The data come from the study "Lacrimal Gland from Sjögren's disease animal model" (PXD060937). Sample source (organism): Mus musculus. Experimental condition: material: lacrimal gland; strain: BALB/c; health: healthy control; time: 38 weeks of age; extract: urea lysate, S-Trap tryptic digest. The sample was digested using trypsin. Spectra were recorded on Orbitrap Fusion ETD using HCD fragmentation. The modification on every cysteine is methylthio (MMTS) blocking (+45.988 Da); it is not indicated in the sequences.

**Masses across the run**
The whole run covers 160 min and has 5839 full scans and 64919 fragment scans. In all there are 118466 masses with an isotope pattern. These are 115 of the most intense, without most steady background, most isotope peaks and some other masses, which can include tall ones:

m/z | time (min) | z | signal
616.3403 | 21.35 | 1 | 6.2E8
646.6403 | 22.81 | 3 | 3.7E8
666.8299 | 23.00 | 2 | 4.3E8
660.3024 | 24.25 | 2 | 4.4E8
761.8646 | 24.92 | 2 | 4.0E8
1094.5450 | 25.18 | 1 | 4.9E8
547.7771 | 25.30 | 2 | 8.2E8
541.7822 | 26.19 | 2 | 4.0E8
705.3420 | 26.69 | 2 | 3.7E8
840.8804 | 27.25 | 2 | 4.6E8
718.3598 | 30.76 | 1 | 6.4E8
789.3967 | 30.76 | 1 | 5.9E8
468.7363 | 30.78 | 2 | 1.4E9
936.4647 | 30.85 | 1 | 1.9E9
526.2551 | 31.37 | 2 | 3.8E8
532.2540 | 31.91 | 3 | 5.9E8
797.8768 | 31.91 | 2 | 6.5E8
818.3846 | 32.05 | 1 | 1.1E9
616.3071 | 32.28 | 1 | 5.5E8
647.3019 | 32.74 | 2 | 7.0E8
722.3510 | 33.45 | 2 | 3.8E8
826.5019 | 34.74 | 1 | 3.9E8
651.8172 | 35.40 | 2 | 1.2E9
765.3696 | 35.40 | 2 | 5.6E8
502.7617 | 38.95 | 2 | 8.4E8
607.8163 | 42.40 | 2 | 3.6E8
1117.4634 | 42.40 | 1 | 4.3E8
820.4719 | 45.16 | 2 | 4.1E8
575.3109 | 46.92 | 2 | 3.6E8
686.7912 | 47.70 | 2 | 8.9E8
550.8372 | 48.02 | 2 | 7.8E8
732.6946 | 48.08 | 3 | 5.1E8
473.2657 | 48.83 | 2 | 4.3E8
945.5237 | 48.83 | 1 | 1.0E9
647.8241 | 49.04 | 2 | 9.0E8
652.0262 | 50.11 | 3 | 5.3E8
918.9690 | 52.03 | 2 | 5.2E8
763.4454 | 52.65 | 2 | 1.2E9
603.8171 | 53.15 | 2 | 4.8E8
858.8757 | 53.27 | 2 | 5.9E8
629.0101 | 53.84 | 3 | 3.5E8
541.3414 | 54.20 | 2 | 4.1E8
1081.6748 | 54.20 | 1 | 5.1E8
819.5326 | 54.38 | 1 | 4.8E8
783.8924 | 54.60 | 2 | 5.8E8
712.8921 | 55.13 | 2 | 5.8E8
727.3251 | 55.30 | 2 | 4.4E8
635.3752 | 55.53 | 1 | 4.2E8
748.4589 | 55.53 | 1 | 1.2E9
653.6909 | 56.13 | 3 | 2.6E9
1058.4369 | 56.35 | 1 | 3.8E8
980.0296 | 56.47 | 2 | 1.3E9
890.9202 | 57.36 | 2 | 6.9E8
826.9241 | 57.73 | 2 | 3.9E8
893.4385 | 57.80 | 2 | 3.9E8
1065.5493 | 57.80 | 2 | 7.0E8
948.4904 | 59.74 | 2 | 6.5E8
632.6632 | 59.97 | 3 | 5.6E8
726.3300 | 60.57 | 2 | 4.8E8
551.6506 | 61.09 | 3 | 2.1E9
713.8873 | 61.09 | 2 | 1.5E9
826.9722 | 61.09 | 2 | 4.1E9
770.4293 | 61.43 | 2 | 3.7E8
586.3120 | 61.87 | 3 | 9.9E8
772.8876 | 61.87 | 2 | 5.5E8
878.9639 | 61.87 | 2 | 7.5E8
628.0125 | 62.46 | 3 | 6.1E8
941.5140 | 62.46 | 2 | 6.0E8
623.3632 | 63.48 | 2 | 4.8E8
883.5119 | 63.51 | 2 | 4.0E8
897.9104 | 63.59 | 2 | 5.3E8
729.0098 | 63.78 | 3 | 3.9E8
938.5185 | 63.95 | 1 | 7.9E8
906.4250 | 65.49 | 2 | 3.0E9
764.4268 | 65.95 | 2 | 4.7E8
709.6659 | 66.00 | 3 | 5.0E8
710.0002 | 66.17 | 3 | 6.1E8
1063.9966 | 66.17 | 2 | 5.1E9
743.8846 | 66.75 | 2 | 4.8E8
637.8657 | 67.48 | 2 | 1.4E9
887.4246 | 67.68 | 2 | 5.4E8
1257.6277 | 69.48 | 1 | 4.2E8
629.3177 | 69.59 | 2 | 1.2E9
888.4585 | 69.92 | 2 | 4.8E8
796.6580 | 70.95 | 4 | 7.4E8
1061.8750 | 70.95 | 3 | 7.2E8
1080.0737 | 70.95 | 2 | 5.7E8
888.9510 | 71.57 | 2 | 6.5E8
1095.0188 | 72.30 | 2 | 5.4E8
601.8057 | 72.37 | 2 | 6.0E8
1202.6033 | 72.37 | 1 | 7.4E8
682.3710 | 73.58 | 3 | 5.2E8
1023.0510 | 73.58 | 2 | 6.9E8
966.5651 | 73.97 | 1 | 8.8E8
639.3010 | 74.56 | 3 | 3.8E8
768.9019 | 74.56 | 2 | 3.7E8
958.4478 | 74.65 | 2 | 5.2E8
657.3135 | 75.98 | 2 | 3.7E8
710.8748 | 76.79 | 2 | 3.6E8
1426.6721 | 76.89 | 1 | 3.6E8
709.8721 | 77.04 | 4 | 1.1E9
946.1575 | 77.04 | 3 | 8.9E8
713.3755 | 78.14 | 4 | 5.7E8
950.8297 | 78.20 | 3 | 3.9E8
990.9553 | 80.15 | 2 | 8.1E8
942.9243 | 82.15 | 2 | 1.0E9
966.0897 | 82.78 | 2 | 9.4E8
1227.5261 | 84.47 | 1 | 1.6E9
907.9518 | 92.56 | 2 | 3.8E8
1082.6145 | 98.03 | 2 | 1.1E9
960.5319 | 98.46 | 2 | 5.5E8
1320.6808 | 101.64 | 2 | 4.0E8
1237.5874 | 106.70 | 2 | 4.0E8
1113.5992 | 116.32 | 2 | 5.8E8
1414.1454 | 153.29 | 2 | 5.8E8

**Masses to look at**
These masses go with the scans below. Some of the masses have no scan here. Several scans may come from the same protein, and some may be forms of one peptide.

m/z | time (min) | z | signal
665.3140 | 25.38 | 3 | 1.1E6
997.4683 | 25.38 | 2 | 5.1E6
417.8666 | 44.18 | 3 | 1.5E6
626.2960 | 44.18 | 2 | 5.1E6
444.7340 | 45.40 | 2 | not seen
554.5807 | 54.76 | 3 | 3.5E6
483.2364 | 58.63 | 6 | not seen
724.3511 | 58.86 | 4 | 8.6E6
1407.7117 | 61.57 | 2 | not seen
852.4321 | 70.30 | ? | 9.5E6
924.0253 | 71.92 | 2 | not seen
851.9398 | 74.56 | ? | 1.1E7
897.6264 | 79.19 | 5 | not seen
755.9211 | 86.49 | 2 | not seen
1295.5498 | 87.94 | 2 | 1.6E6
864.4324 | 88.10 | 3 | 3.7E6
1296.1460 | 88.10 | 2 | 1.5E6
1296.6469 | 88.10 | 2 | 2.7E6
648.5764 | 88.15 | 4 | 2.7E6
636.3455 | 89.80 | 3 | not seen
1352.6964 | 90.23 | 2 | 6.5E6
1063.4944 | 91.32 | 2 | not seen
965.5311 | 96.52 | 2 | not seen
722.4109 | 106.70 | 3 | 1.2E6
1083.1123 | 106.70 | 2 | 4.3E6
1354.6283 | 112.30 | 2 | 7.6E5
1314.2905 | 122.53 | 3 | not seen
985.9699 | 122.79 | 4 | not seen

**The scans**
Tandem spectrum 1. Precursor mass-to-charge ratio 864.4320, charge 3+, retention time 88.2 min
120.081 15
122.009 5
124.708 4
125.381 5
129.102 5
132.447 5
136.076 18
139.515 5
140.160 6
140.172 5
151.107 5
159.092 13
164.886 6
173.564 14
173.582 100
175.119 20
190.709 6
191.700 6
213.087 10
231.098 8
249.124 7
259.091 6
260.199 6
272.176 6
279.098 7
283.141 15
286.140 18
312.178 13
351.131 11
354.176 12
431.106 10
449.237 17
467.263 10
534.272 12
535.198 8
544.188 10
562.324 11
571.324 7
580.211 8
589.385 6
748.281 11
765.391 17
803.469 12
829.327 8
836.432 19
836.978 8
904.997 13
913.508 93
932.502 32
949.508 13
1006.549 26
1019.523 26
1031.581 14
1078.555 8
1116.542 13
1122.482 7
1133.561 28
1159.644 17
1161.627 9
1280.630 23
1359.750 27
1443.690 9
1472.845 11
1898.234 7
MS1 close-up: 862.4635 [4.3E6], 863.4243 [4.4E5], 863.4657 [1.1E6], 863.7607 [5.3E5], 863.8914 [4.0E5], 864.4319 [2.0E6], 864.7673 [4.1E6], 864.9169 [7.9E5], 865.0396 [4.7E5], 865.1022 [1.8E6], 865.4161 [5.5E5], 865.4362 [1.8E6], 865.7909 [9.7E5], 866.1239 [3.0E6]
Candidate sequences:
1) ETCSLWPGQALSLQVEQLLHHR, secure, 99%
Protein: Spermidine synthase (Srm, Q64674)
Ions assigned: 175.119 is y1, 312.178 is y2, 449.237 is y3, 562.324 is y4, 803.469 is y6, 932.502 is y7, 1031.581 is y8, 1159.644 is y9, 1359.750 is y11, 1472.845 is y12, 913.508 is y16++, 1006.549 is y17++, 231.098 is b2, 580.211 is b5, 571.324 is y9-H2O++, 904.997 is y16-NH3++, 213.087 is b2-H2O, 748.281 is b6-H2O, 283.141 is internal PGQ, 354.176 is internal PGQA, 467.263 is internal PGQAL, 159.092 is immonium W

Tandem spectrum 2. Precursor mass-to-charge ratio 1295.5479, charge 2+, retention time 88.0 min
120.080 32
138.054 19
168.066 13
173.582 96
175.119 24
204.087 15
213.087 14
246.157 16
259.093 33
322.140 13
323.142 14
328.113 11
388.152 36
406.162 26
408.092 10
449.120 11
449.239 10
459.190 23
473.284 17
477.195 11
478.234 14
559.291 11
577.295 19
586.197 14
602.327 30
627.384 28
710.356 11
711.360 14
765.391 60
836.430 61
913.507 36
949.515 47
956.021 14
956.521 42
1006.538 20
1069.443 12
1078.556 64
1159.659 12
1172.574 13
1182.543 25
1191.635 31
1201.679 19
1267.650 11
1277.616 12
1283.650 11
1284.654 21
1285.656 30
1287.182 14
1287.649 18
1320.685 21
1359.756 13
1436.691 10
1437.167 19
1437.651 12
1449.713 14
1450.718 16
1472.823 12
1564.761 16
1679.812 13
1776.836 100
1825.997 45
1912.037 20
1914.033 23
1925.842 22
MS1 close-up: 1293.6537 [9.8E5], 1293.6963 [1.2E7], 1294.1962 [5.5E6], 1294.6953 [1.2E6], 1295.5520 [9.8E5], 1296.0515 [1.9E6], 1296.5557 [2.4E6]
Candidate sequences:
1) EEFASTCPDDEEIELAYEQVAR, secure, 99%
Protein: Chloride intracellular channel protein 1 (Clic1, Q9Z1Q5)
Ions assigned: 175.119 is y1, 246.157 is y2, 473.284 is y4, 602.327 is y5, 765.391 is y6, 836.430 is y7, 949.515 is y8, 1078.556 is y9, 1191.635 is y10, 1320.685 is y11, 1449.713 is y12, 1564.761 is y13, 1776.836 is y15, 1925.842 is y16, 259.093 is b2, 406.162 is b3, 477.195 is b4, 388.152 is b3-H2O, 459.190 is b4-H2O, 213.087 is internal PD, 328.113 is internal PDD, 586.197 is internal PDDEE, 120.080 is immonium F, 1450.718 is y12 iso1

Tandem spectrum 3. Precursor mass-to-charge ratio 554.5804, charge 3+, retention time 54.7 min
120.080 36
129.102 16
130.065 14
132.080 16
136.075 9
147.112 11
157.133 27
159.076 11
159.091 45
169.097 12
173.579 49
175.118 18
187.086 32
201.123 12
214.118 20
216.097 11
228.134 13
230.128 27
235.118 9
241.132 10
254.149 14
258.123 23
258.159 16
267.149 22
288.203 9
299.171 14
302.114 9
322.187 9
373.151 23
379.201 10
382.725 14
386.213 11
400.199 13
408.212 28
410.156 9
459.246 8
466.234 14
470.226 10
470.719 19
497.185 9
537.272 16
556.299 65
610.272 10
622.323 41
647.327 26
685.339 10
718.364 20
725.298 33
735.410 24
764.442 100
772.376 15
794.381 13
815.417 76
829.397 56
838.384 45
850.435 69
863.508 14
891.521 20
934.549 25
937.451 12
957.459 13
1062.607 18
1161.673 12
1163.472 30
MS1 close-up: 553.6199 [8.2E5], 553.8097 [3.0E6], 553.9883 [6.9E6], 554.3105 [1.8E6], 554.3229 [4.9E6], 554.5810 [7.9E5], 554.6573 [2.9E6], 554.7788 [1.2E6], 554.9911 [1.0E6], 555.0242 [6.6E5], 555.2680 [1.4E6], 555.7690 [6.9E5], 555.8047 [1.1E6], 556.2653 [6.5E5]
Candidate sequences:
1) VNWVGCQGSEPHFR, secure, 99%
Protein: Sulfhydryl oxidase 1 (Qsox1, Q8BND5)
Ions assigned: 175.118 is y1, 322.187 is y2, 459.246 is y3, 230.128 is y3++, 556.299 is y4, 685.339 is y5, 772.376 is y6, 829.397 is y7, 957.459 is y8, 1163.472 is y10, 214.118 is b2, 400.199 is b3, 470.226 is y8-H2O++, 470.719 is y8-NH3++, 120.080 is immonium F, 159.091 is immonium W
Likely interfering peptide: ALQSVVQAVPLHELR [z=3] - 288.203 is y2, 764.442 is y6, 863.508 is y7, 934.549 is y8, 1062.607 is y9, 1161.673 is y10

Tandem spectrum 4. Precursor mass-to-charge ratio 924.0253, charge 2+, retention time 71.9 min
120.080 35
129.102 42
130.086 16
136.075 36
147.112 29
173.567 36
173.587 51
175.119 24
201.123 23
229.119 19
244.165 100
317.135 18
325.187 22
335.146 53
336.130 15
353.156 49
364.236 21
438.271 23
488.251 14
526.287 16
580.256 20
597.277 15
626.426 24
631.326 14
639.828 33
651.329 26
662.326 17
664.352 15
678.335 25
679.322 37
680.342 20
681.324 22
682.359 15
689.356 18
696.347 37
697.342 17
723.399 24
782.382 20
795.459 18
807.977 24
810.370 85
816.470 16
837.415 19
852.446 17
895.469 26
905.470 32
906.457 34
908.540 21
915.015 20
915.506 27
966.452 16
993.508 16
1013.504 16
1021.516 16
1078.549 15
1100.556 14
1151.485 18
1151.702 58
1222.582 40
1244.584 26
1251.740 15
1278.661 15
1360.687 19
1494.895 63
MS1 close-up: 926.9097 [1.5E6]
Candidate sequences:
1) QSHPFVPTVLDGVLLPK, secure, 99%
Protein: Carboxylesterase 1E (Ces1e, Q64176)
Ions assigned: 147.112 is y1, 244.165 is y2, 626.426 is y6, 1151.702 is y11, 1494.895 is y14, 816.470 is y15++, 353.156 is b3, 597.277 is b5, 696.347 is b6, 993.508 is b9, 1278.661 is b12, 639.828 is b12++, 689.356 is b13++, 129.102 is y1-H2O, 130.086 is y1-NH3, 807.977 is y15-NH3++, 335.146 is b3-H2O, 336.130 is b3-NH3, 580.256 is b5-NH3, 678.335 is b6-H2O, 679.322 is b6-NH3, 488.251 is b9-H2O++, 631.326 is b12-NH3++, 1360.687 is b13-NH3, 915.015 is p-H2O++, 915.506 is p-NH3++, 201.123 is internal TV, 229.119 is internal LD, 526.287 is internal PTVLD, 120.080 is immonium F

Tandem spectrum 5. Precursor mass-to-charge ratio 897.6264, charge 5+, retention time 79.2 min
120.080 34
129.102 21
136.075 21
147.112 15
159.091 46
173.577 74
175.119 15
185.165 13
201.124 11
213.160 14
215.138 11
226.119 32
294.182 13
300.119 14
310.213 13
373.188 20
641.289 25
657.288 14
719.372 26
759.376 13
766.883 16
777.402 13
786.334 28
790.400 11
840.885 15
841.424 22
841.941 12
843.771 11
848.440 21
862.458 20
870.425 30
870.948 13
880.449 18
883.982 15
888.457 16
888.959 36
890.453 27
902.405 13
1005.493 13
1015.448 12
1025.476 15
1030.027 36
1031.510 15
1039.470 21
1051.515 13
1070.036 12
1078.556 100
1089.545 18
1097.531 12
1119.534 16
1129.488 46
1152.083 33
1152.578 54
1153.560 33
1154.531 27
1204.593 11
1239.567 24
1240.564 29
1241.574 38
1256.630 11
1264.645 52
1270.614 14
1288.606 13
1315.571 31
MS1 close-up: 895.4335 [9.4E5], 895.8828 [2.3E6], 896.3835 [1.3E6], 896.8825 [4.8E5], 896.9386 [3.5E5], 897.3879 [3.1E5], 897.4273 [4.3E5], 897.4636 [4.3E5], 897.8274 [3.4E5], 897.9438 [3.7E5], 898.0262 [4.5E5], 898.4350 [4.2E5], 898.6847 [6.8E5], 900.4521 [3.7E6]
Candidate sequences:
1) HSGLCLETQNWPDSVNQPQFPPALLRPGEEYNHTTWFK at M+1, probable, 90%
Protein: Galactose mutarotase (Galm, Q8K157)
Ions assigned: 147.112 is y1, 294.182 is y2, 1030.027 is y17++, 1078.556 is y18++, 719.372 is y18+++, 1152.083 is y19++, 1264.645 is y21++, 657.288 is b6, 786.334 is b7, 1015.448 is b9, 1129.488 is b10, 1315.571 is b11, 129.102 is y1-H2O, 1070.036 is y18-NH3++, 300.119 is internal PDS, 373.188 is internal PQF, 641.289 is internal PDSVNQ, 120.080 is immonium F, 136.075 is immonium Y, 159.091 is immonium W, 1152.578 is y19++ iso1

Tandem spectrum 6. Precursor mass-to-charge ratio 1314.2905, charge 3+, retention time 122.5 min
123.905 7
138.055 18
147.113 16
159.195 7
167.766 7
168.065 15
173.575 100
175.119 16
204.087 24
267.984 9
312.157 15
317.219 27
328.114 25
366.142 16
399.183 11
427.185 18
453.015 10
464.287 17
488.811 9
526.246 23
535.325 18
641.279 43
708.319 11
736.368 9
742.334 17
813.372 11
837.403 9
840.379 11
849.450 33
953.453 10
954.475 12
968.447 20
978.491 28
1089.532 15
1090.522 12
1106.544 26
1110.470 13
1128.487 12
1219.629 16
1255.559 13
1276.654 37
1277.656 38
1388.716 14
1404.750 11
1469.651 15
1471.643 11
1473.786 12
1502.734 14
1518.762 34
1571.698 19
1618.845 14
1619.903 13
Candidate sequences:
1) VDPMPWNQTEGDVTPDDVVDLVNQGLQEGEQAFGIK, probable, 90%
Protein: Adenosine deaminase (Ada, P03958)
Ions assigned: 147.113 is y1, 317.219 is y3, 464.287 is y4, 535.325 is y5, 849.450 is y8, 978.491 is y9, 1106.544 is y10, 1219.629 is y11, 1276.654 is y12, 1518.762 is y14, 312.157 is b3, 840.379 is b7, 968.447 is b8, 1255.559 is b11, 1469.651 is b13, 1089.532 is y10-NH3, 1277.656 is y24-NH3++, 708.319 is b6-H2O, 328.114 is internal PDD, 427.185 is internal PDDV, 526.246 is internal PWNQ, 641.279 is internal PDDVVD

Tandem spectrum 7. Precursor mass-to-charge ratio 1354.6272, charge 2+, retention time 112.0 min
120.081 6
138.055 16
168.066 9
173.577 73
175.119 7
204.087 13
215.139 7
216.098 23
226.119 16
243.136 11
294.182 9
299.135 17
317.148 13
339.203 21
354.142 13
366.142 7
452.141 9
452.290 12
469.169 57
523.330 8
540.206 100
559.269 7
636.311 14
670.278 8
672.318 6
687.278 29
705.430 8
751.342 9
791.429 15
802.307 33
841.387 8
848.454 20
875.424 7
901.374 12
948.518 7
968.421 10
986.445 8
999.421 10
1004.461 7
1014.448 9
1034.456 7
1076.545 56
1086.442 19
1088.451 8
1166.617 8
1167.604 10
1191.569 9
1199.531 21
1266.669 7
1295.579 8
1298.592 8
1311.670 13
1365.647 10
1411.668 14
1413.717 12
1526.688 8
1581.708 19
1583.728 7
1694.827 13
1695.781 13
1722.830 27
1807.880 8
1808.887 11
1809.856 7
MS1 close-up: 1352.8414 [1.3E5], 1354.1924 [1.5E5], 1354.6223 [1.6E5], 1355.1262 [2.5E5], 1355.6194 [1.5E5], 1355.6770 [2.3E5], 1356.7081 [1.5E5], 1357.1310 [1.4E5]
Candidate sequences:
1) (pyro)-QNQDAFDVIITDSSDPMGPAESLFK, secure, 99%
Protein: Spermidine synthase (Srm, Q64674)
Ions assigned: 294.182 is y2, 791.429 is y7, 848.454 is y8, 1076.545 is y10, 1191.569 is y11, 1365.647 is y13, 1581.708 is y15, 1694.827 is y16, 1807.880 is y17, 354.142 is b3, 469.169 is b4, 540.206 is b5, 687.278 is b6, 802.307 is b7, 901.374 is b8, 1014.448 is b9, 452.141 is b4-NH3, 215.139 is internal IT, 226.119 is internal GPA, 120.081 is immonium F, 1808.887 is y17 iso1

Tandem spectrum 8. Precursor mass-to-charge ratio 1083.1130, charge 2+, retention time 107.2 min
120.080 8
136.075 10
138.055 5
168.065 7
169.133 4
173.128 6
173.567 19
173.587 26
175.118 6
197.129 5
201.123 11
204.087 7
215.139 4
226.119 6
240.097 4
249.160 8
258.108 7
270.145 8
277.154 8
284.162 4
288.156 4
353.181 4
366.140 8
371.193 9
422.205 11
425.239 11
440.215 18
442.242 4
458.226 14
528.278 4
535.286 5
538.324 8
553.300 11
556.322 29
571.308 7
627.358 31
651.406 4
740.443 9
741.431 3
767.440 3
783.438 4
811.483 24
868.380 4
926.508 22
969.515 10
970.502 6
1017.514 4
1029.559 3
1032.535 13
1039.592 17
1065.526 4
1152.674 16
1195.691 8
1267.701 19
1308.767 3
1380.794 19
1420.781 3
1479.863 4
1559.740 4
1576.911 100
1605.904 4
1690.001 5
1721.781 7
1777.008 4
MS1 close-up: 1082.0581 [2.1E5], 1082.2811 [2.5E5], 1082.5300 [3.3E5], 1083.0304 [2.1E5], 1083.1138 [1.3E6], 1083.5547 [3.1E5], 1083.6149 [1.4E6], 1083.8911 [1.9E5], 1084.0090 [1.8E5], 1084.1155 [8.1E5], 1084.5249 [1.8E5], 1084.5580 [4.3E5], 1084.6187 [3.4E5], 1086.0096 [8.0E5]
Candidate sequences:
1) SISTSLPVLDLIDAIAPNAVR, secure, 99%
Protein: Plastin-1 (Pls1, Q3V0K9)
Ions assigned: 175.118 is y1, 556.322 is y5, 627.358 is y6, 740.443 is y7, 811.483 is y8, 926.508 is y9, 1039.592 is y10, 1152.674 is y11, 1267.701 is y12, 1380.794 is y13, 1479.863 is y14, 1576.911 is y15, 1690.001 is y16, 1777.008 is y17, 201.123 is b2, 288.156 is b3, 442.242 is y4-NH3, 270.145 is b3-H2O, 371.193 is b4-H2O, 458.226 is b5-H2O, 571.308 is b6-H2O, 767.440 is b8-H2O, 173.128 is a2, 169.133 is internal PV-CO, 197.129 is internal PV, 425.239 is internal PVLD, 538.324 is internal PVLDL, 651.406 is internal PVLDLI

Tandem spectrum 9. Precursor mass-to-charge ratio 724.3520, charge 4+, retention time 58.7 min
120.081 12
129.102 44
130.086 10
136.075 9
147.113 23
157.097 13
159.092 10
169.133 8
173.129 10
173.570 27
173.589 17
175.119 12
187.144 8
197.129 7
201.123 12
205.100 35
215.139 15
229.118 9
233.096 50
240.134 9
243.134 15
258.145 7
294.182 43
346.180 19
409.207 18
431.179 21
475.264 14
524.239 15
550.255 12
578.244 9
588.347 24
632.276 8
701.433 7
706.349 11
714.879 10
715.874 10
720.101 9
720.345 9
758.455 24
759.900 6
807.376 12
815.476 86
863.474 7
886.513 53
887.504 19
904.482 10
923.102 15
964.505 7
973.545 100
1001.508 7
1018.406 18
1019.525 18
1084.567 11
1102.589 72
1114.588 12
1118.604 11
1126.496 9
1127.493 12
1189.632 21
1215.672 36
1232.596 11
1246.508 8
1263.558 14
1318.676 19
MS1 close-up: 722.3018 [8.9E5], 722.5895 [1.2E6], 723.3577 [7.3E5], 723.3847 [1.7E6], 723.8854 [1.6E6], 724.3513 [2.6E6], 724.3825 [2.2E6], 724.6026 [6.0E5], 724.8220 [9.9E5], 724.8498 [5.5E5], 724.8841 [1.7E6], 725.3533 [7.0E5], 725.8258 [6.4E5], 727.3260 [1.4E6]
Candidate sequences:
1) KPVELGTHLQDYHIHGFDHNFCLK, probable, 90%
Protein: Galactose mutarotase (Galm, Q8K157)
Ions assigned: 147.113 is y1, 205.100 is y3++, 807.376 is y6, 1126.496 is y9, 1263.558 is y10, 632.276 is y10++, 759.900 is b13++, 130.086 is y1-NH3, 904.482 is b16-H2O++, 720.101 is p-NH3++++, 120.081 is immonium F, 136.075 is immonium Y, 1127.493 is y9 iso1

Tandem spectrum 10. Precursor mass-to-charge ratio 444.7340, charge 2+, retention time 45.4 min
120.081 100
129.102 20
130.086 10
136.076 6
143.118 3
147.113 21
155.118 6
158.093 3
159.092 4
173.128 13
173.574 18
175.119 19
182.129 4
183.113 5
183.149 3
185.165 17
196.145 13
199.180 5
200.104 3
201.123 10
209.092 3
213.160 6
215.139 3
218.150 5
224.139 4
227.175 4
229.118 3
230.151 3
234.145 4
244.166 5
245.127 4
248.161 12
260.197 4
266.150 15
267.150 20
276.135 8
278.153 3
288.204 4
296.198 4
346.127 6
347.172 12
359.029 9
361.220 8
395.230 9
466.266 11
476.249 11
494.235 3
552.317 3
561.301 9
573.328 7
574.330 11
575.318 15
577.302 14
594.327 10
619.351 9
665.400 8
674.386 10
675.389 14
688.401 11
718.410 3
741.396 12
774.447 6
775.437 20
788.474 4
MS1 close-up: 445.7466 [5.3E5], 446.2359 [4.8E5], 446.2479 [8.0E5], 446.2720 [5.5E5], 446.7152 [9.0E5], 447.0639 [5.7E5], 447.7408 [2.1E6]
Candidate sequences:
1) FFQAFTK, secure, 99%
Protein: Sulfhydryl oxidase 1 (Qsox1, Q8BND5)
Ions assigned: 147.113 is y1, 248.161 is y2, 395.230 is y3, 466.266 is y4, 594.327 is y5, 741.396 is y6, 494.235 is b4, 129.102 is y1-H2O, 130.086 is y1-NH3, 230.151 is y2-H2O, 577.302 is y5-NH3, 267.150 is a2, 347.172 is internal FQA, 120.081 is immonium F

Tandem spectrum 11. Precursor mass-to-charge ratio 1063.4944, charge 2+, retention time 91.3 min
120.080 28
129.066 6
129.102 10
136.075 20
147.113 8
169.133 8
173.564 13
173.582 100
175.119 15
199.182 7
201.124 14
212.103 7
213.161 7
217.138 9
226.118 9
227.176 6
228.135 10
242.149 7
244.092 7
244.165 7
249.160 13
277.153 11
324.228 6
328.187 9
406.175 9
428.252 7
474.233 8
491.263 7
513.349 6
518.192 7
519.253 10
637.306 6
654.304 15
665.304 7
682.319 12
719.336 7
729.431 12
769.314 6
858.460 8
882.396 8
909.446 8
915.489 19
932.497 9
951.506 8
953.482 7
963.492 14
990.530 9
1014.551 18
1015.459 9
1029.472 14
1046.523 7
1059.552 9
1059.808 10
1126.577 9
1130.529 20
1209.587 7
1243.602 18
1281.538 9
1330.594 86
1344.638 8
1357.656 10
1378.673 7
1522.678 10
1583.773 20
Candidate sequences:
1) IYFGSNIPSMFVDSSCALK at M+1, probable, 90%
Protein: Erlin-1 (Erlin1, Q91X78)
Ions assigned: 147.113 is y1, 654.304 is y6, 769.314 is y7, 1015.459 is y9, 1330.594 is y12, 277.153 is b2, 682.319 is b6, 129.102 is y1-H2O, 665.304 is b6-NH3, 249.160 is a2, 406.175 is internal FGSN, 120.080 is immonium F, 136.075 is immonium Y

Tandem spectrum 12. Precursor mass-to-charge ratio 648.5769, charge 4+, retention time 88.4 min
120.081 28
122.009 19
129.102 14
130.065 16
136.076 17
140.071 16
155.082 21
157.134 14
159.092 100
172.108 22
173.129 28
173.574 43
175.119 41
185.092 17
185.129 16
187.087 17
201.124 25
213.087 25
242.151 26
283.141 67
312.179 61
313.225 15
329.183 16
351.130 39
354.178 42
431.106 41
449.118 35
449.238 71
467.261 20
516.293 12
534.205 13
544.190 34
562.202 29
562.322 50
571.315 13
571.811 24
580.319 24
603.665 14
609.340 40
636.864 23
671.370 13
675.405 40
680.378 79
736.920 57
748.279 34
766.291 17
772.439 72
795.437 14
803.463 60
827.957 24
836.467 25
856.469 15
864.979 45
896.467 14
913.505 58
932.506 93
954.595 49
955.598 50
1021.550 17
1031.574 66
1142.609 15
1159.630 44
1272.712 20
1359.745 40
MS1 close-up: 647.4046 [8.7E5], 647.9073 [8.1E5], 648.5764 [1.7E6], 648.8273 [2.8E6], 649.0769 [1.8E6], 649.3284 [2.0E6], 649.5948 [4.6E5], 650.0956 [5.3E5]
The same neutral mass as scan 1, at another charge and at about the same time. The peaks in common include that scan's y3, y4, y6, y7, y8, y9, y11 and y16++.
Candidate sequences:
1) ETCSLWPGQALSLQVEQLLHHR, secure, 99%
Protein: Spermidine synthase (Srm, Q64674)
Ions assigned: 175.119 is y1, 312.179 is y2, 449.238 is y3, 562.322 is y4, 675.405 is y5, 803.463 is y6, 932.506 is y7, 1031.574 is y8, 516.293 is y8++, 1159.630 is y9, 580.319 is y9++, 1272.712 is y10, 636.864 is y10++, 1359.745 is y11, 680.378 is y11++, 736.920 is y12++, 772.439 is y13++, 836.467 is y14++, 864.979 is y15++, 913.505 is y16++, 609.340 is y16+++, 671.370 is y17+++, 766.291 is b6, 1142.609 is y9-NH3, 571.315 is y9-H2O++, 571.811 is y9-NH3++, 827.957 is y14-NH3++, 856.469 is y15-NH3++, 213.087 is b2-H2O, 449.118 is b4-H2O, 562.202 is b5-H2O, 748.279 is b6-H2O, 155.082 is internal PG, 157.134 is internal AL-CO, 173.129 is internal SL-CO, 185.129 is internal AL, 201.124 is internal SL, 242.151 is internal LQ, 283.141 is internal PGQ, 329.183 is internal SLQ, 354.178 is internal PGQA, 467.261 is internal PGQAL, 159.092 is immonium W

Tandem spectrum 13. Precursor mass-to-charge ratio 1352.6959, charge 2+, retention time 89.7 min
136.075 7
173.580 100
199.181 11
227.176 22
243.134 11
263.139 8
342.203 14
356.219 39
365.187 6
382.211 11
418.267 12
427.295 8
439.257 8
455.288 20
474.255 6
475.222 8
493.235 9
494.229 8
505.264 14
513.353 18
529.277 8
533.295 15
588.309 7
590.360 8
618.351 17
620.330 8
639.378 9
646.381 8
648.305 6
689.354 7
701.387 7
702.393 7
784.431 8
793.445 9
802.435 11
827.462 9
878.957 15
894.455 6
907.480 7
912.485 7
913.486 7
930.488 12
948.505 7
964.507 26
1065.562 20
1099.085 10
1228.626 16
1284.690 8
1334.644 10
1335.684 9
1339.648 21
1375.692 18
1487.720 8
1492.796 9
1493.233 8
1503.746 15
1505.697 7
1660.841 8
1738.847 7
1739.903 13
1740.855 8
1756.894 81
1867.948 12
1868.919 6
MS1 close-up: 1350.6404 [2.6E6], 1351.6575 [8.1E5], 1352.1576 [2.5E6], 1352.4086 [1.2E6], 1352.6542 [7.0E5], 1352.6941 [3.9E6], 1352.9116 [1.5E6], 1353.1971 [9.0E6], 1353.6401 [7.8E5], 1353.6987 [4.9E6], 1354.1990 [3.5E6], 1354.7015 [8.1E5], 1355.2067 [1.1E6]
Candidate sequences:
1) ILEVYTTQPGVQFYTGNFLDGTLK, secure, 99%
Protein: Galactose mutarotase (Galm, Q8K157)
Ions assigned: 418.267 is y4, 533.295 is y5, 646.381 is y6, 793.445 is y7, 907.480 is y8, 964.507 is y9, 1065.562 is y10, 1228.626 is y11, 1375.692 is y12, 1503.746 is y13, 1756.894 is y16, 878.957 is y16++, 227.176 is b2, 356.219 is b3, 455.288 is b4, 618.351 is b5, 948.505 is b8, 1867.948 is y17-NH3, 701.387 is b6-H2O, 802.435 is b7-H2O, 930.488 is b8-H2O, 199.181 is a2, 427.295 is a4, 590.360 is a5, 243.134 is internal LE, 263.139 is internal VY, 342.203 is internal LEV, 382.211 is internal QPGV, 494.229 is internal YTTQ, 505.264 is internal LEVY, 529.277 is internal PGVQF, 136.075 is immonium Y

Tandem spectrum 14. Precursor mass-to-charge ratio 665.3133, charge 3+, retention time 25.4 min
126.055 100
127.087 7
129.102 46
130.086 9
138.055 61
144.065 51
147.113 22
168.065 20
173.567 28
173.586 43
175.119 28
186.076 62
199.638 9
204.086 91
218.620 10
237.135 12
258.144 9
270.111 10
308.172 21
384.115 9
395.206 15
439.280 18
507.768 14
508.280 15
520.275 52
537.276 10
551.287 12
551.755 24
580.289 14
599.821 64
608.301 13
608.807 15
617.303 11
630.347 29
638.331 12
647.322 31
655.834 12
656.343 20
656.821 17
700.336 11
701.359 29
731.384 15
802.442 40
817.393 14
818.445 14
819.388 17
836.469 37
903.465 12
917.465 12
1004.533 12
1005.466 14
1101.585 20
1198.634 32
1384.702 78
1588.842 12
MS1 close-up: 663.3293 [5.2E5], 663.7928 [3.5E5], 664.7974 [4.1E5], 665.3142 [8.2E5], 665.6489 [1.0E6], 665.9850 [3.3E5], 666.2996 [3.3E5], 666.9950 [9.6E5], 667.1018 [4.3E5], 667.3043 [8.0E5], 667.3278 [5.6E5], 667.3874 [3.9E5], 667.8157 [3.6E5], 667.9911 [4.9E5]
Candidate sequences:
1) DAPPTTATPVTADK with O-linked sugar of composition HexNAc3 (+609.238 Da) (unlocalised), probable, 90%
Protein: Sulfhydryl oxidase 1 (Qsox1, Q8BND5)
Ions assigned: 147.113 is y1, 630.347 is y6, 731.384 is y7, 802.442 is y8, 903.465 is y9, 1004.533 is y10, 1101.585 is y11, 551.287 is y11++, 1198.634 is y12, 599.821 is y12++, 129.102 is y1-H2O, 130.086 is y1-NH3, 258.144 is y5-H2O++, 138.055 is HexNAc fragment oxonium, 144.065 is HexNAc fragment oxonium, 168.065 is HexNAc-2H2O oxonium, 186.076 is HexNAc-H2O oxonium, 204.086 is HexNAc oxonium, 1384.702 is Y0

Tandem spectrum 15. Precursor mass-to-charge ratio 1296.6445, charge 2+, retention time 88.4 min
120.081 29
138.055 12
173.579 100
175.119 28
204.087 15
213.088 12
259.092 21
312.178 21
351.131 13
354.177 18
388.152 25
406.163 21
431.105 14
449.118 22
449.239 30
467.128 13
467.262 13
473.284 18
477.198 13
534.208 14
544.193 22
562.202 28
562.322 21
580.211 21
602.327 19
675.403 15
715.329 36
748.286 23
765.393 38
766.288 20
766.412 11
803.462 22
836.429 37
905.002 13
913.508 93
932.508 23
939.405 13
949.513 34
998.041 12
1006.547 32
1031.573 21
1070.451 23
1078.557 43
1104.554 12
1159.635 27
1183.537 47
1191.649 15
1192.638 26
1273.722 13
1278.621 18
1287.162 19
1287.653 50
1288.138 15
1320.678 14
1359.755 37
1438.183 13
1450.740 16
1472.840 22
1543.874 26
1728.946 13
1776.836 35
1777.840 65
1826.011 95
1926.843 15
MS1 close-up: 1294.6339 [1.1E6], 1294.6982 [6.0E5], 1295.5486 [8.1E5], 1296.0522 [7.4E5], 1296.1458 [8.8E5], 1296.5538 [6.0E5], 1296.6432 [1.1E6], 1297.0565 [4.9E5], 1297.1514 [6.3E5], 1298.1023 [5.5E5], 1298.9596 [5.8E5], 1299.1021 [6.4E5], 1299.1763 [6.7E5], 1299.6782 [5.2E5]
Candidate sequences:
1) ETCSLWPGQALSLQVEQLLHHR at M+1, secure, 99%
Protein: Spermidine synthase (Srm, Q64674)
Ions assigned: 175.119 is y1, 312.178 is y2, 449.239 is y3, 562.322 is y4, 675.403 is y5, 803.462 is y6, 932.508 is y7, 1031.573 is y8, 1159.635 is y9, 1359.755 is y11, 1472.840 is y12, 1543.874 is y13, 1728.946 is y15, 1826.011 is y16, 913.508 is y16++, 1006.547 is y17++, 467.128 is b4, 580.211 is b5, 766.288 is b6, 905.002 is y16-NH3++, 998.041 is y17-NH3++, 213.088 is b2-H2O, 449.118 is b4-H2O, 562.202 is b5-H2O, 748.286 is b6-H2O, 1287.162 is p-H2O++, 1287.653 is p-NH3++, 354.177 is internal PGQA, 467.262 is internal PGQAL

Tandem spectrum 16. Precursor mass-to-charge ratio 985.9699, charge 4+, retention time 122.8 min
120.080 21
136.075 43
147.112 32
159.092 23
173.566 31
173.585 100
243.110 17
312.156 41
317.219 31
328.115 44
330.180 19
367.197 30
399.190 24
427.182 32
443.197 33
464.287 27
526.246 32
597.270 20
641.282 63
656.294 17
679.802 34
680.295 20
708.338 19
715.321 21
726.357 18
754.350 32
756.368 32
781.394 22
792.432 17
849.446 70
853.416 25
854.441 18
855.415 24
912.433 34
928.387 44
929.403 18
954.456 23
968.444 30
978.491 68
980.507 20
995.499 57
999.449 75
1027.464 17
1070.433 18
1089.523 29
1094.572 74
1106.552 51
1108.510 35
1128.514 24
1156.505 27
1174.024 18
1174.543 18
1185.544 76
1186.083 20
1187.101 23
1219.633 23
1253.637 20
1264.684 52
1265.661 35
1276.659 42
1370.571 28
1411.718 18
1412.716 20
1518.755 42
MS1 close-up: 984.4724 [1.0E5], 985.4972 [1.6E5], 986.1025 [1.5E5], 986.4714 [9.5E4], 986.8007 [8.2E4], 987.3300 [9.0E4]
The same neutral mass as scan 6, in a different charge state and at about the same time. The peaks in common include that scan's y3, y4, y8, y9, y10, y11, y12 and y14.
Candidate sequences:
1) VDPMPWNQTEGDVTPDDVVDLVNQGLQEGEQAFGIK, probable, 90%
Protein: Adenosine deaminase (Ada, P03958)
Ions assigned: 147.112 is y1, 317.219 is y3, 464.287 is y4, 792.432 is y7, 849.446 is y8, 978.491 is y9, 1106.552 is y10, 1219.633 is y11, 1276.659 is y12, 1518.755 is y14, 1186.083 is y22++, 312.156 is b3, 443.197 is b4, 1370.571 is b12, 1089.523 is y10-NH3, 328.115 is internal PDD, 427.182 is internal PDDV, 526.246 is internal PWNQ, 641.282 is internal PDDVVD, 120.080 is immonium F, 159.092 is immonium W

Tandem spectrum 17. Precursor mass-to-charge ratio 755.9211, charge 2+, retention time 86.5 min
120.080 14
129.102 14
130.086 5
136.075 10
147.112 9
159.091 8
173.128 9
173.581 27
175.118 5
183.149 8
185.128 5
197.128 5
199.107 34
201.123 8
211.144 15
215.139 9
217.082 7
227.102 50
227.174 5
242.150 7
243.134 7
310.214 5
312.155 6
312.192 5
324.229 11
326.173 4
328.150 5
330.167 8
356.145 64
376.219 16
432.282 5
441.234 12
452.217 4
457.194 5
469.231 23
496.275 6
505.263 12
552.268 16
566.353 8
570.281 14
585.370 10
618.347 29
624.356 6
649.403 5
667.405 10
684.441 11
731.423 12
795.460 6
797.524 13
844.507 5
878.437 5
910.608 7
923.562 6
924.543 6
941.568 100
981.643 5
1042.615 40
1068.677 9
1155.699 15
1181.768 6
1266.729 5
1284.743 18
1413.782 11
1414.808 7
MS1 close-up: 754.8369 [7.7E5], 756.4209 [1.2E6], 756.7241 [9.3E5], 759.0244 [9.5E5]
Candidate sequences:
1) PEELTPLILETQK, secure, 99%
Protein: Electron transfer flavoprotein subunit alpha, mitochondrial (Etfa, Q99LC5)
Ions assigned: 147.112 is y1, 376.219 is y3, 505.263 is y4, 618.347 is y5, 731.423 is y6, 844.507 is y7, 941.568 is y8, 1042.615 is y9, 1155.699 is y10, 1284.743 is y11, 1413.782 is y12, 227.102 is b2, 356.145 is b3, 469.231 is b4, 570.281 is b5, 129.102 is y1-H2O, 130.086 is y1-NH3, 923.562 is y8-H2O, 924.543 is y8-NH3, 1266.729 is y11-H2O, 552.268 is b5-H2O, 199.107 is a2, 328.150 is a3, 441.234 is a4, 183.149 is internal PL-CO, 197.128 is internal LT-H2O, 211.144 is internal PL, 215.139 is internal LT, 227.174 is internal LI, 243.134 is internal EL, 312.192 is internal LTP, 324.229 is internal PLI, 566.353 is internal PLILE, 667.405 is internal PLILET

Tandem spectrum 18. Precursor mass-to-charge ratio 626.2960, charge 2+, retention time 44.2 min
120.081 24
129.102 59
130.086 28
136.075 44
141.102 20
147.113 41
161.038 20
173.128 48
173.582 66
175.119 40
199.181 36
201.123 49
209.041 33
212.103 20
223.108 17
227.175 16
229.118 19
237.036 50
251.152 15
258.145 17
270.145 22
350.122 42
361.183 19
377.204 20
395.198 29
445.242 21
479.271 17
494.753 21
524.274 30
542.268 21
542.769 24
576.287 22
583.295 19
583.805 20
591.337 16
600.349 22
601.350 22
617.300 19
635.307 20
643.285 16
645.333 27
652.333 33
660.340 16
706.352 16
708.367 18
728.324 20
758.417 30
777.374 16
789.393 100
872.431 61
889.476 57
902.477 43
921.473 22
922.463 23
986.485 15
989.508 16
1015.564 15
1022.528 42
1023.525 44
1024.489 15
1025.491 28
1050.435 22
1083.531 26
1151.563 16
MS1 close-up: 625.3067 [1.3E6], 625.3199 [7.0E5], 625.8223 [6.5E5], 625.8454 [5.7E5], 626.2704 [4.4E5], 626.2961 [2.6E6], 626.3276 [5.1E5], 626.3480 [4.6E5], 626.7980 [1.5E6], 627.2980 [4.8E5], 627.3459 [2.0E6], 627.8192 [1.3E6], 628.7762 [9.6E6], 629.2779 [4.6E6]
Candidate sequences:
1) SCLLHQFTEK, secure, 99%
Protein: Ras-related protein Rab-14 (Rab14, Q91V41)
Ions assigned: 147.113 is y1, 377.204 is y3, 524.274 is y4, 652.333 is y5, 789.393 is y6, 395.198 is y6++, 902.477 is y7, 1015.564 is y8, 237.036 is b2, 350.122 is b3, 728.324 is b6, 129.102 is y1-H2O, 130.086 is y1-NH3, 258.145 is y2-H2O, 635.307 is y5-NH3, 209.041 is a2, 617.300 is p-H2O++, 120.081 is immonium F

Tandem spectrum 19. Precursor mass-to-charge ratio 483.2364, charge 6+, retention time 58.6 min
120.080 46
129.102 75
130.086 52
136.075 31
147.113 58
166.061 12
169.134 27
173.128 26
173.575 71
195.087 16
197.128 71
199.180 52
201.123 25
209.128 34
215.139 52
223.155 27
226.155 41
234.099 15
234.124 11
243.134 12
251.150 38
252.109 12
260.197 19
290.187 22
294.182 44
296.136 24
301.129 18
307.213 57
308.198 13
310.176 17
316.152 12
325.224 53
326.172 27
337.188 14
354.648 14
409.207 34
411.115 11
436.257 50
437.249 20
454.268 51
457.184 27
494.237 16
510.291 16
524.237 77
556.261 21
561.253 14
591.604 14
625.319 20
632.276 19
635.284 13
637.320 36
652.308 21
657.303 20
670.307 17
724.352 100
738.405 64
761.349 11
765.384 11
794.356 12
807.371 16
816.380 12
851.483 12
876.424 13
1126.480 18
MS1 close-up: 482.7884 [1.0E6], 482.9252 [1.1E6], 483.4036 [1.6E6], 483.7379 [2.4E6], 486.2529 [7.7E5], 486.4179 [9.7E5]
Same neutral mass as scan 9, in a different charge state and at about the same time. Shared peaks include scan 9's y1, y6, y9 and y10++.
Candidate sequences:
1) KPVELGTHLQDYHIHGFDHNFCLK, probable, 90%
Protein: Galactose mutarotase (Galm, Q8K157)
Ions assigned: 147.113 is y1, 260.197 is y2, 556.261 is y4, 670.307 is y5, 807.371 is y6, 1126.480 is y9, 632.276 is y10++, 226.155 is b2, 325.224 is b3, 454.268 is b4, 129.102 is y1-H2O, 130.086 is y1-NH3, 209.128 is b2-NH3, 307.213 is b3-H2O, 308.198 is b3-NH3, 436.257 is b4-H2O, 296.136 is internal GTH, 326.172 is internal PVE, 411.115 is internal NFC, 457.184 is internal HGFD, 494.237 is internal HLQD, 120.080 is immonium F, 136.075 is immonium Y
Likely interfering peptide: ELSLDDFK [z=2] - 243.134 is b2, 294.182 is y2, 409.207 is y3, 524.237 is y4, 637.320 is y5, 724.352 is y6

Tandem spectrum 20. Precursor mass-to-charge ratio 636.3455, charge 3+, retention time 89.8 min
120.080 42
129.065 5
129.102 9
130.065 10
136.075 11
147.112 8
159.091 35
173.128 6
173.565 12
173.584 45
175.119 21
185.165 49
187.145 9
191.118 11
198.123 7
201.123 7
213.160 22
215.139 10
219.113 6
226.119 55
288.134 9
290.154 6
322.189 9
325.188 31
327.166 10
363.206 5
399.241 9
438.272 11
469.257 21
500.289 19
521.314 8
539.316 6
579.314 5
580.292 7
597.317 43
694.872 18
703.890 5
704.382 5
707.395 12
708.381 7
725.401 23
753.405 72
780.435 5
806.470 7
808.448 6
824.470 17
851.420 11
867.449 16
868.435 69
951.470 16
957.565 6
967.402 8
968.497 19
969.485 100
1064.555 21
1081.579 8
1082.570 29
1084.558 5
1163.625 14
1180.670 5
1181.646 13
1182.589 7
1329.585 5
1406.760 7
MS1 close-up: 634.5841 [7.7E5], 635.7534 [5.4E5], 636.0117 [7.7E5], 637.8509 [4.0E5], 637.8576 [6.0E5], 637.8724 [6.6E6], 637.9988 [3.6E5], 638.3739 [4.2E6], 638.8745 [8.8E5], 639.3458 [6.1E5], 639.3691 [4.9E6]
Candidate sequences:
1) VLWTPQVLTN(deam)GVQFFR at M+1, probable, 90%
Protein: Galactose mutarotase (Galm, Q8K157)
Ions assigned: 175.119 is y1, 322.189 is y2, 469.257 is y3, 597.317 is y4, 753.405 is y6, 868.435 is y7, 969.485 is y8, 1082.570 is y9, 1181.646 is y10, 1406.760 is y12, 213.160 is b2, 399.241 is b3, 500.289 is b4, 725.401 is b6, 824.470 is b7, 580.292 is y4-NH3, 951.470 is y8-H2O, 1064.555 is y9-H2O, 1163.625 is y10-H2O, 694.872 is y12-H2O++, 707.395 is b6-H2O, 708.381 is b6-NH3, 806.470 is b7-H2O, 185.165 is a2, 187.145 is internal LT-CO, 198.123 is internal PQ-CO, 215.139 is internal LT, 226.119 is internal PQ, 288.134 is internal WT, 325.188 is internal PQV, 327.166 is internal TPQ, 438.272 is internal PQVL, 120.080 is immonium F, 159.091 is immonium W

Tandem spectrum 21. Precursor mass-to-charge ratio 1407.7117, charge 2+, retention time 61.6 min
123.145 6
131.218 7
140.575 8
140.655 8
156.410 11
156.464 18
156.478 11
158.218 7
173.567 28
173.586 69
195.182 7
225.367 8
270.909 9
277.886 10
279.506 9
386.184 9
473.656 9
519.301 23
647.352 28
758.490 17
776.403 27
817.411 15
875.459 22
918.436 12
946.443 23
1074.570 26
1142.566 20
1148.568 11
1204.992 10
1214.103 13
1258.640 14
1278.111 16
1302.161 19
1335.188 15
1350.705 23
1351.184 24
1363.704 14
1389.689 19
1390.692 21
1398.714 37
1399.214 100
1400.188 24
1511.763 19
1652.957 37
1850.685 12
Candidate sequences:
1) NPSTNFREPVQQLTQAQVEQMQLK, secure, 99%
Protein: Spermidine synthase (Srm, Q64674)
Ions assigned: 519.301 is y4, 647.352 is y5, 776.403 is y6, 875.459 is y7, 1074.570 is y9, 1258.640 is y21++, 1302.161 is y22++, 1350.705 is y23++, 817.411 is b7, 946.443 is b8, 1142.566 is b10, 1511.763 is b13, 1148.568 is b20++, 1214.103 is b21++, 1278.111 is b22++, 1398.714 is p-H2O++, 1399.214 is p-NH3++

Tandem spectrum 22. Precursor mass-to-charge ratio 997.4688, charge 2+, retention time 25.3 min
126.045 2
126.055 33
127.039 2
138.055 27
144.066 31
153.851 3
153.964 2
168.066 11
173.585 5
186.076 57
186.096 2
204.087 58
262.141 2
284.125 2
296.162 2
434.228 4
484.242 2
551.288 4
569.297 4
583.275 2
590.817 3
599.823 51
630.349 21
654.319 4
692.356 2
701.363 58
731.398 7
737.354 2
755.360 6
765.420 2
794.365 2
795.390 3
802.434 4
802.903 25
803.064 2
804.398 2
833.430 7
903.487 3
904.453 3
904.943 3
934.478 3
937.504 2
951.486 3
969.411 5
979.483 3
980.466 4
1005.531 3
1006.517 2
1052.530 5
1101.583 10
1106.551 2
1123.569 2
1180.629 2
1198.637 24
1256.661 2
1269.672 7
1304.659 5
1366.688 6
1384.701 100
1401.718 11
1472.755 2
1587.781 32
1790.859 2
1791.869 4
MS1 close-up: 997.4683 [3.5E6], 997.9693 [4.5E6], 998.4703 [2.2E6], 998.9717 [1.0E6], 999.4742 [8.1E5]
Candidate sequences:
1) DAPPTTATPVTADK + O-linked sugar of composition HexNAc3 (+609.238 Da) (site open), probable, 90%
Protein: Sulfhydryl oxidase 1 (Qsox1, Q8BND5)
Ions assigned: 262.141 is y2, 434.228 is y4, 630.349 is y6, 731.398 is y7, 802.434 is y8, 903.487 is y9, 1101.583 is y11, 1198.637 is y12, 599.823 is y12++, 1269.672 is y13, 284.125 is b3, 583.275 is b6, 654.319 is b7, 755.360 is b8, 951.486 is b10, 1052.530 is b11, 1123.569 is b12, 1180.629 is y12-H2O, 590.817 is y12-H2O++, 737.354 is b8-H2O, 138.055 is HexNAc fragment oxonium, 144.066 is HexNAc fragment oxonium, 168.066 is HexNAc-2H2O oxonium, 186.076 is HexNAc-H2O oxonium, 204.087 is HexNAc oxonium, 1384.701 is Y0, 1587.781 is Y1, 296.162 is internal PPT, 484.242 is internal PVTAD, 569.297 is internal PPTTAT

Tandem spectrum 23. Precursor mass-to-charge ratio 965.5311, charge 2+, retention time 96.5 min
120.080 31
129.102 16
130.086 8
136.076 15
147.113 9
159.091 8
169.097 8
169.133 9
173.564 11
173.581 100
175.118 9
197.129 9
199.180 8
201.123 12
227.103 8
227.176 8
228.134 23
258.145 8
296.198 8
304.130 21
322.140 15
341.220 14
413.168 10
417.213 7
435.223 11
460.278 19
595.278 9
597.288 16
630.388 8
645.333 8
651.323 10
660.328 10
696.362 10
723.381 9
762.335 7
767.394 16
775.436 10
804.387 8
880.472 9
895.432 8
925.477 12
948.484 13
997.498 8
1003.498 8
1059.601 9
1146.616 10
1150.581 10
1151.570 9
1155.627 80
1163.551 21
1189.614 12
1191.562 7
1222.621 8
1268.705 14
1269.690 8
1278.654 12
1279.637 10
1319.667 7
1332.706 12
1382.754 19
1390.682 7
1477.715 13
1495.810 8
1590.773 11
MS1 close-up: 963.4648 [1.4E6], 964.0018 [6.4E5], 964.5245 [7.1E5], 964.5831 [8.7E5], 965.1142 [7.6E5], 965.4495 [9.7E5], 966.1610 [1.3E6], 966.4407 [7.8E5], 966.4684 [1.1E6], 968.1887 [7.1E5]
Candidate sequences:
1) SSFLLNLPEDAIAVAIEK, probable, 90%
Protein: Carboxylesterase 1E (Ces1e, Q64176)
Ions assigned: 147.113 is y1, 460.278 is y4, 630.388 is y6, 1155.627 is y11, 1268.705 is y12, 1382.754 is y13, 322.140 is b3, 435.223 is b4, 775.436 is b7, 129.102 is y1-H2O, 130.086 is y1-NH3, 258.145 is y2-H2O, 304.130 is b3-H2O, 417.213 is b4-H2O, 645.333 is b6-NH3, 341.220 is internal LLN, 413.168 is internal PEDA, 597.288 is internal PEDAIA, 120.080 is immonium F

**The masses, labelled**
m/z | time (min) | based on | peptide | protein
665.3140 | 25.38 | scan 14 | DAPPTTATPVTADK plus O-linked sugar of composition HexNAc3 (+609.238 Da), site not determined | Qsox1
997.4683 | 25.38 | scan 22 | DAPPTTATPVTADK + O-linked sugar of composition HexNAc3 (+609.238 Da) (site open) | Qsox1
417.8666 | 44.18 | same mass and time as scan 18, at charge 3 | SCLLHQFTEK | Rab14
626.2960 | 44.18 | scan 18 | SCLLHQFTEK | Rab14
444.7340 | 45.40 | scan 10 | FFQAFTK | Qsox1
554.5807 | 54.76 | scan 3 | VNWVGCQGSEPHFR | Qsox1
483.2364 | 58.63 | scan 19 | KPVELGTHLQDYHIHGFDHNFCLK | Galm
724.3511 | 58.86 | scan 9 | KPVELGTHLQDYHIHGFDHNFCLK | Galm
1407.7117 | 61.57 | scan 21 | NPSTNFREPVQQLTQAQVEQMQLK | Srm
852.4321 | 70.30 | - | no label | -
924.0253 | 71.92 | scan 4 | QSHPFVPTVLDGVLLPK | Ces1e
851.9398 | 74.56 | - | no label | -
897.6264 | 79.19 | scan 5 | HSGLCLETQNWPDSVNQPQFPPALLRPGEEYNHTTWFK at M+1 | Galm
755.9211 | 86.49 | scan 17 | PEELTPLILETQK | Etfa
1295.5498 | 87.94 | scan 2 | EEFASTCPDDEEIELAYEQVAR | Clic1
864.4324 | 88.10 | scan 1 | ETCSLWPGQALSLQVEQLLHHR | Srm
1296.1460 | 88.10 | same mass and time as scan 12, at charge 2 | ETCSLWPGQALSLQVEQLLHHR | Srm
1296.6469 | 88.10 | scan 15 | ETCSLWPGQALSLQVEQLLHHR at M+1 | Srm
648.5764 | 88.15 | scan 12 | ETCSLWPGQALSLQVEQLLHHR | Srm
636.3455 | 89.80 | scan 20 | VLWTPQVLTN(deam)GVQFFR at M+1 | Galm
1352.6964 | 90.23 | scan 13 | ILEVYTTQPGVQFYTGNFLDGTLK | Galm
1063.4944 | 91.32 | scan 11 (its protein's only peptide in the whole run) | IYFGSNIPSMFVDSSCALK at M+1 | Erlin1 (rests on one peptide)
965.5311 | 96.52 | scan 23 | SSFLLNLPEDAIAVAIEK | Ces1e
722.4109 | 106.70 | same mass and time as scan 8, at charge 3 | SISTSLPVLDLIDAIAPNAVR | Pls1
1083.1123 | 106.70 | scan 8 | SISTSLPVLDLIDAIAPNAVR | Pls1
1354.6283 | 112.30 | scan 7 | (pyro)-QNQDAFDVIITDSSDPMGPAESLFK | Srm
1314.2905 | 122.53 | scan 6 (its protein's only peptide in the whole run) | VDPMPWNQTEGDVTPDDVVDLVNQGLQEGEQAFGIK | Ada (rests on one peptide)
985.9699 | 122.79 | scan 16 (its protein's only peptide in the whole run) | VDPMPWNQTEGDVTPDDVVDLVNQGLQEGEQAFGIK | Ada (rests on one peptide)

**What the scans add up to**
- Scans 1, 7, 12, 15 and 21: 3 peptides of Spermidine synthase (Srm, Q64674). These scans cover residues 23-44, 162-186 and 254-277 of its 302 residues.
- Scans 3, 10, 14 and 22: 3 peptides of Sulfhydryl oxidase 1 (Qsox1, Q8BND5). These scans cover residues 126-132, 275-288 and 391-404 of its 748 residues.
- Scans 4 and 23: 2 peptides of Carboxylesterase 1E (Ces1e, Q64176). These scans cover residues 314-330 and 384-401 of its 562 residues.
- Scans 5, 9, 13, 19 and 20: 4 peptides of Galactose mutarotase (Galm, Q8K157). These scans cover residues 116-131, 226-249, 268-291 and 301-338 of its 342 residues.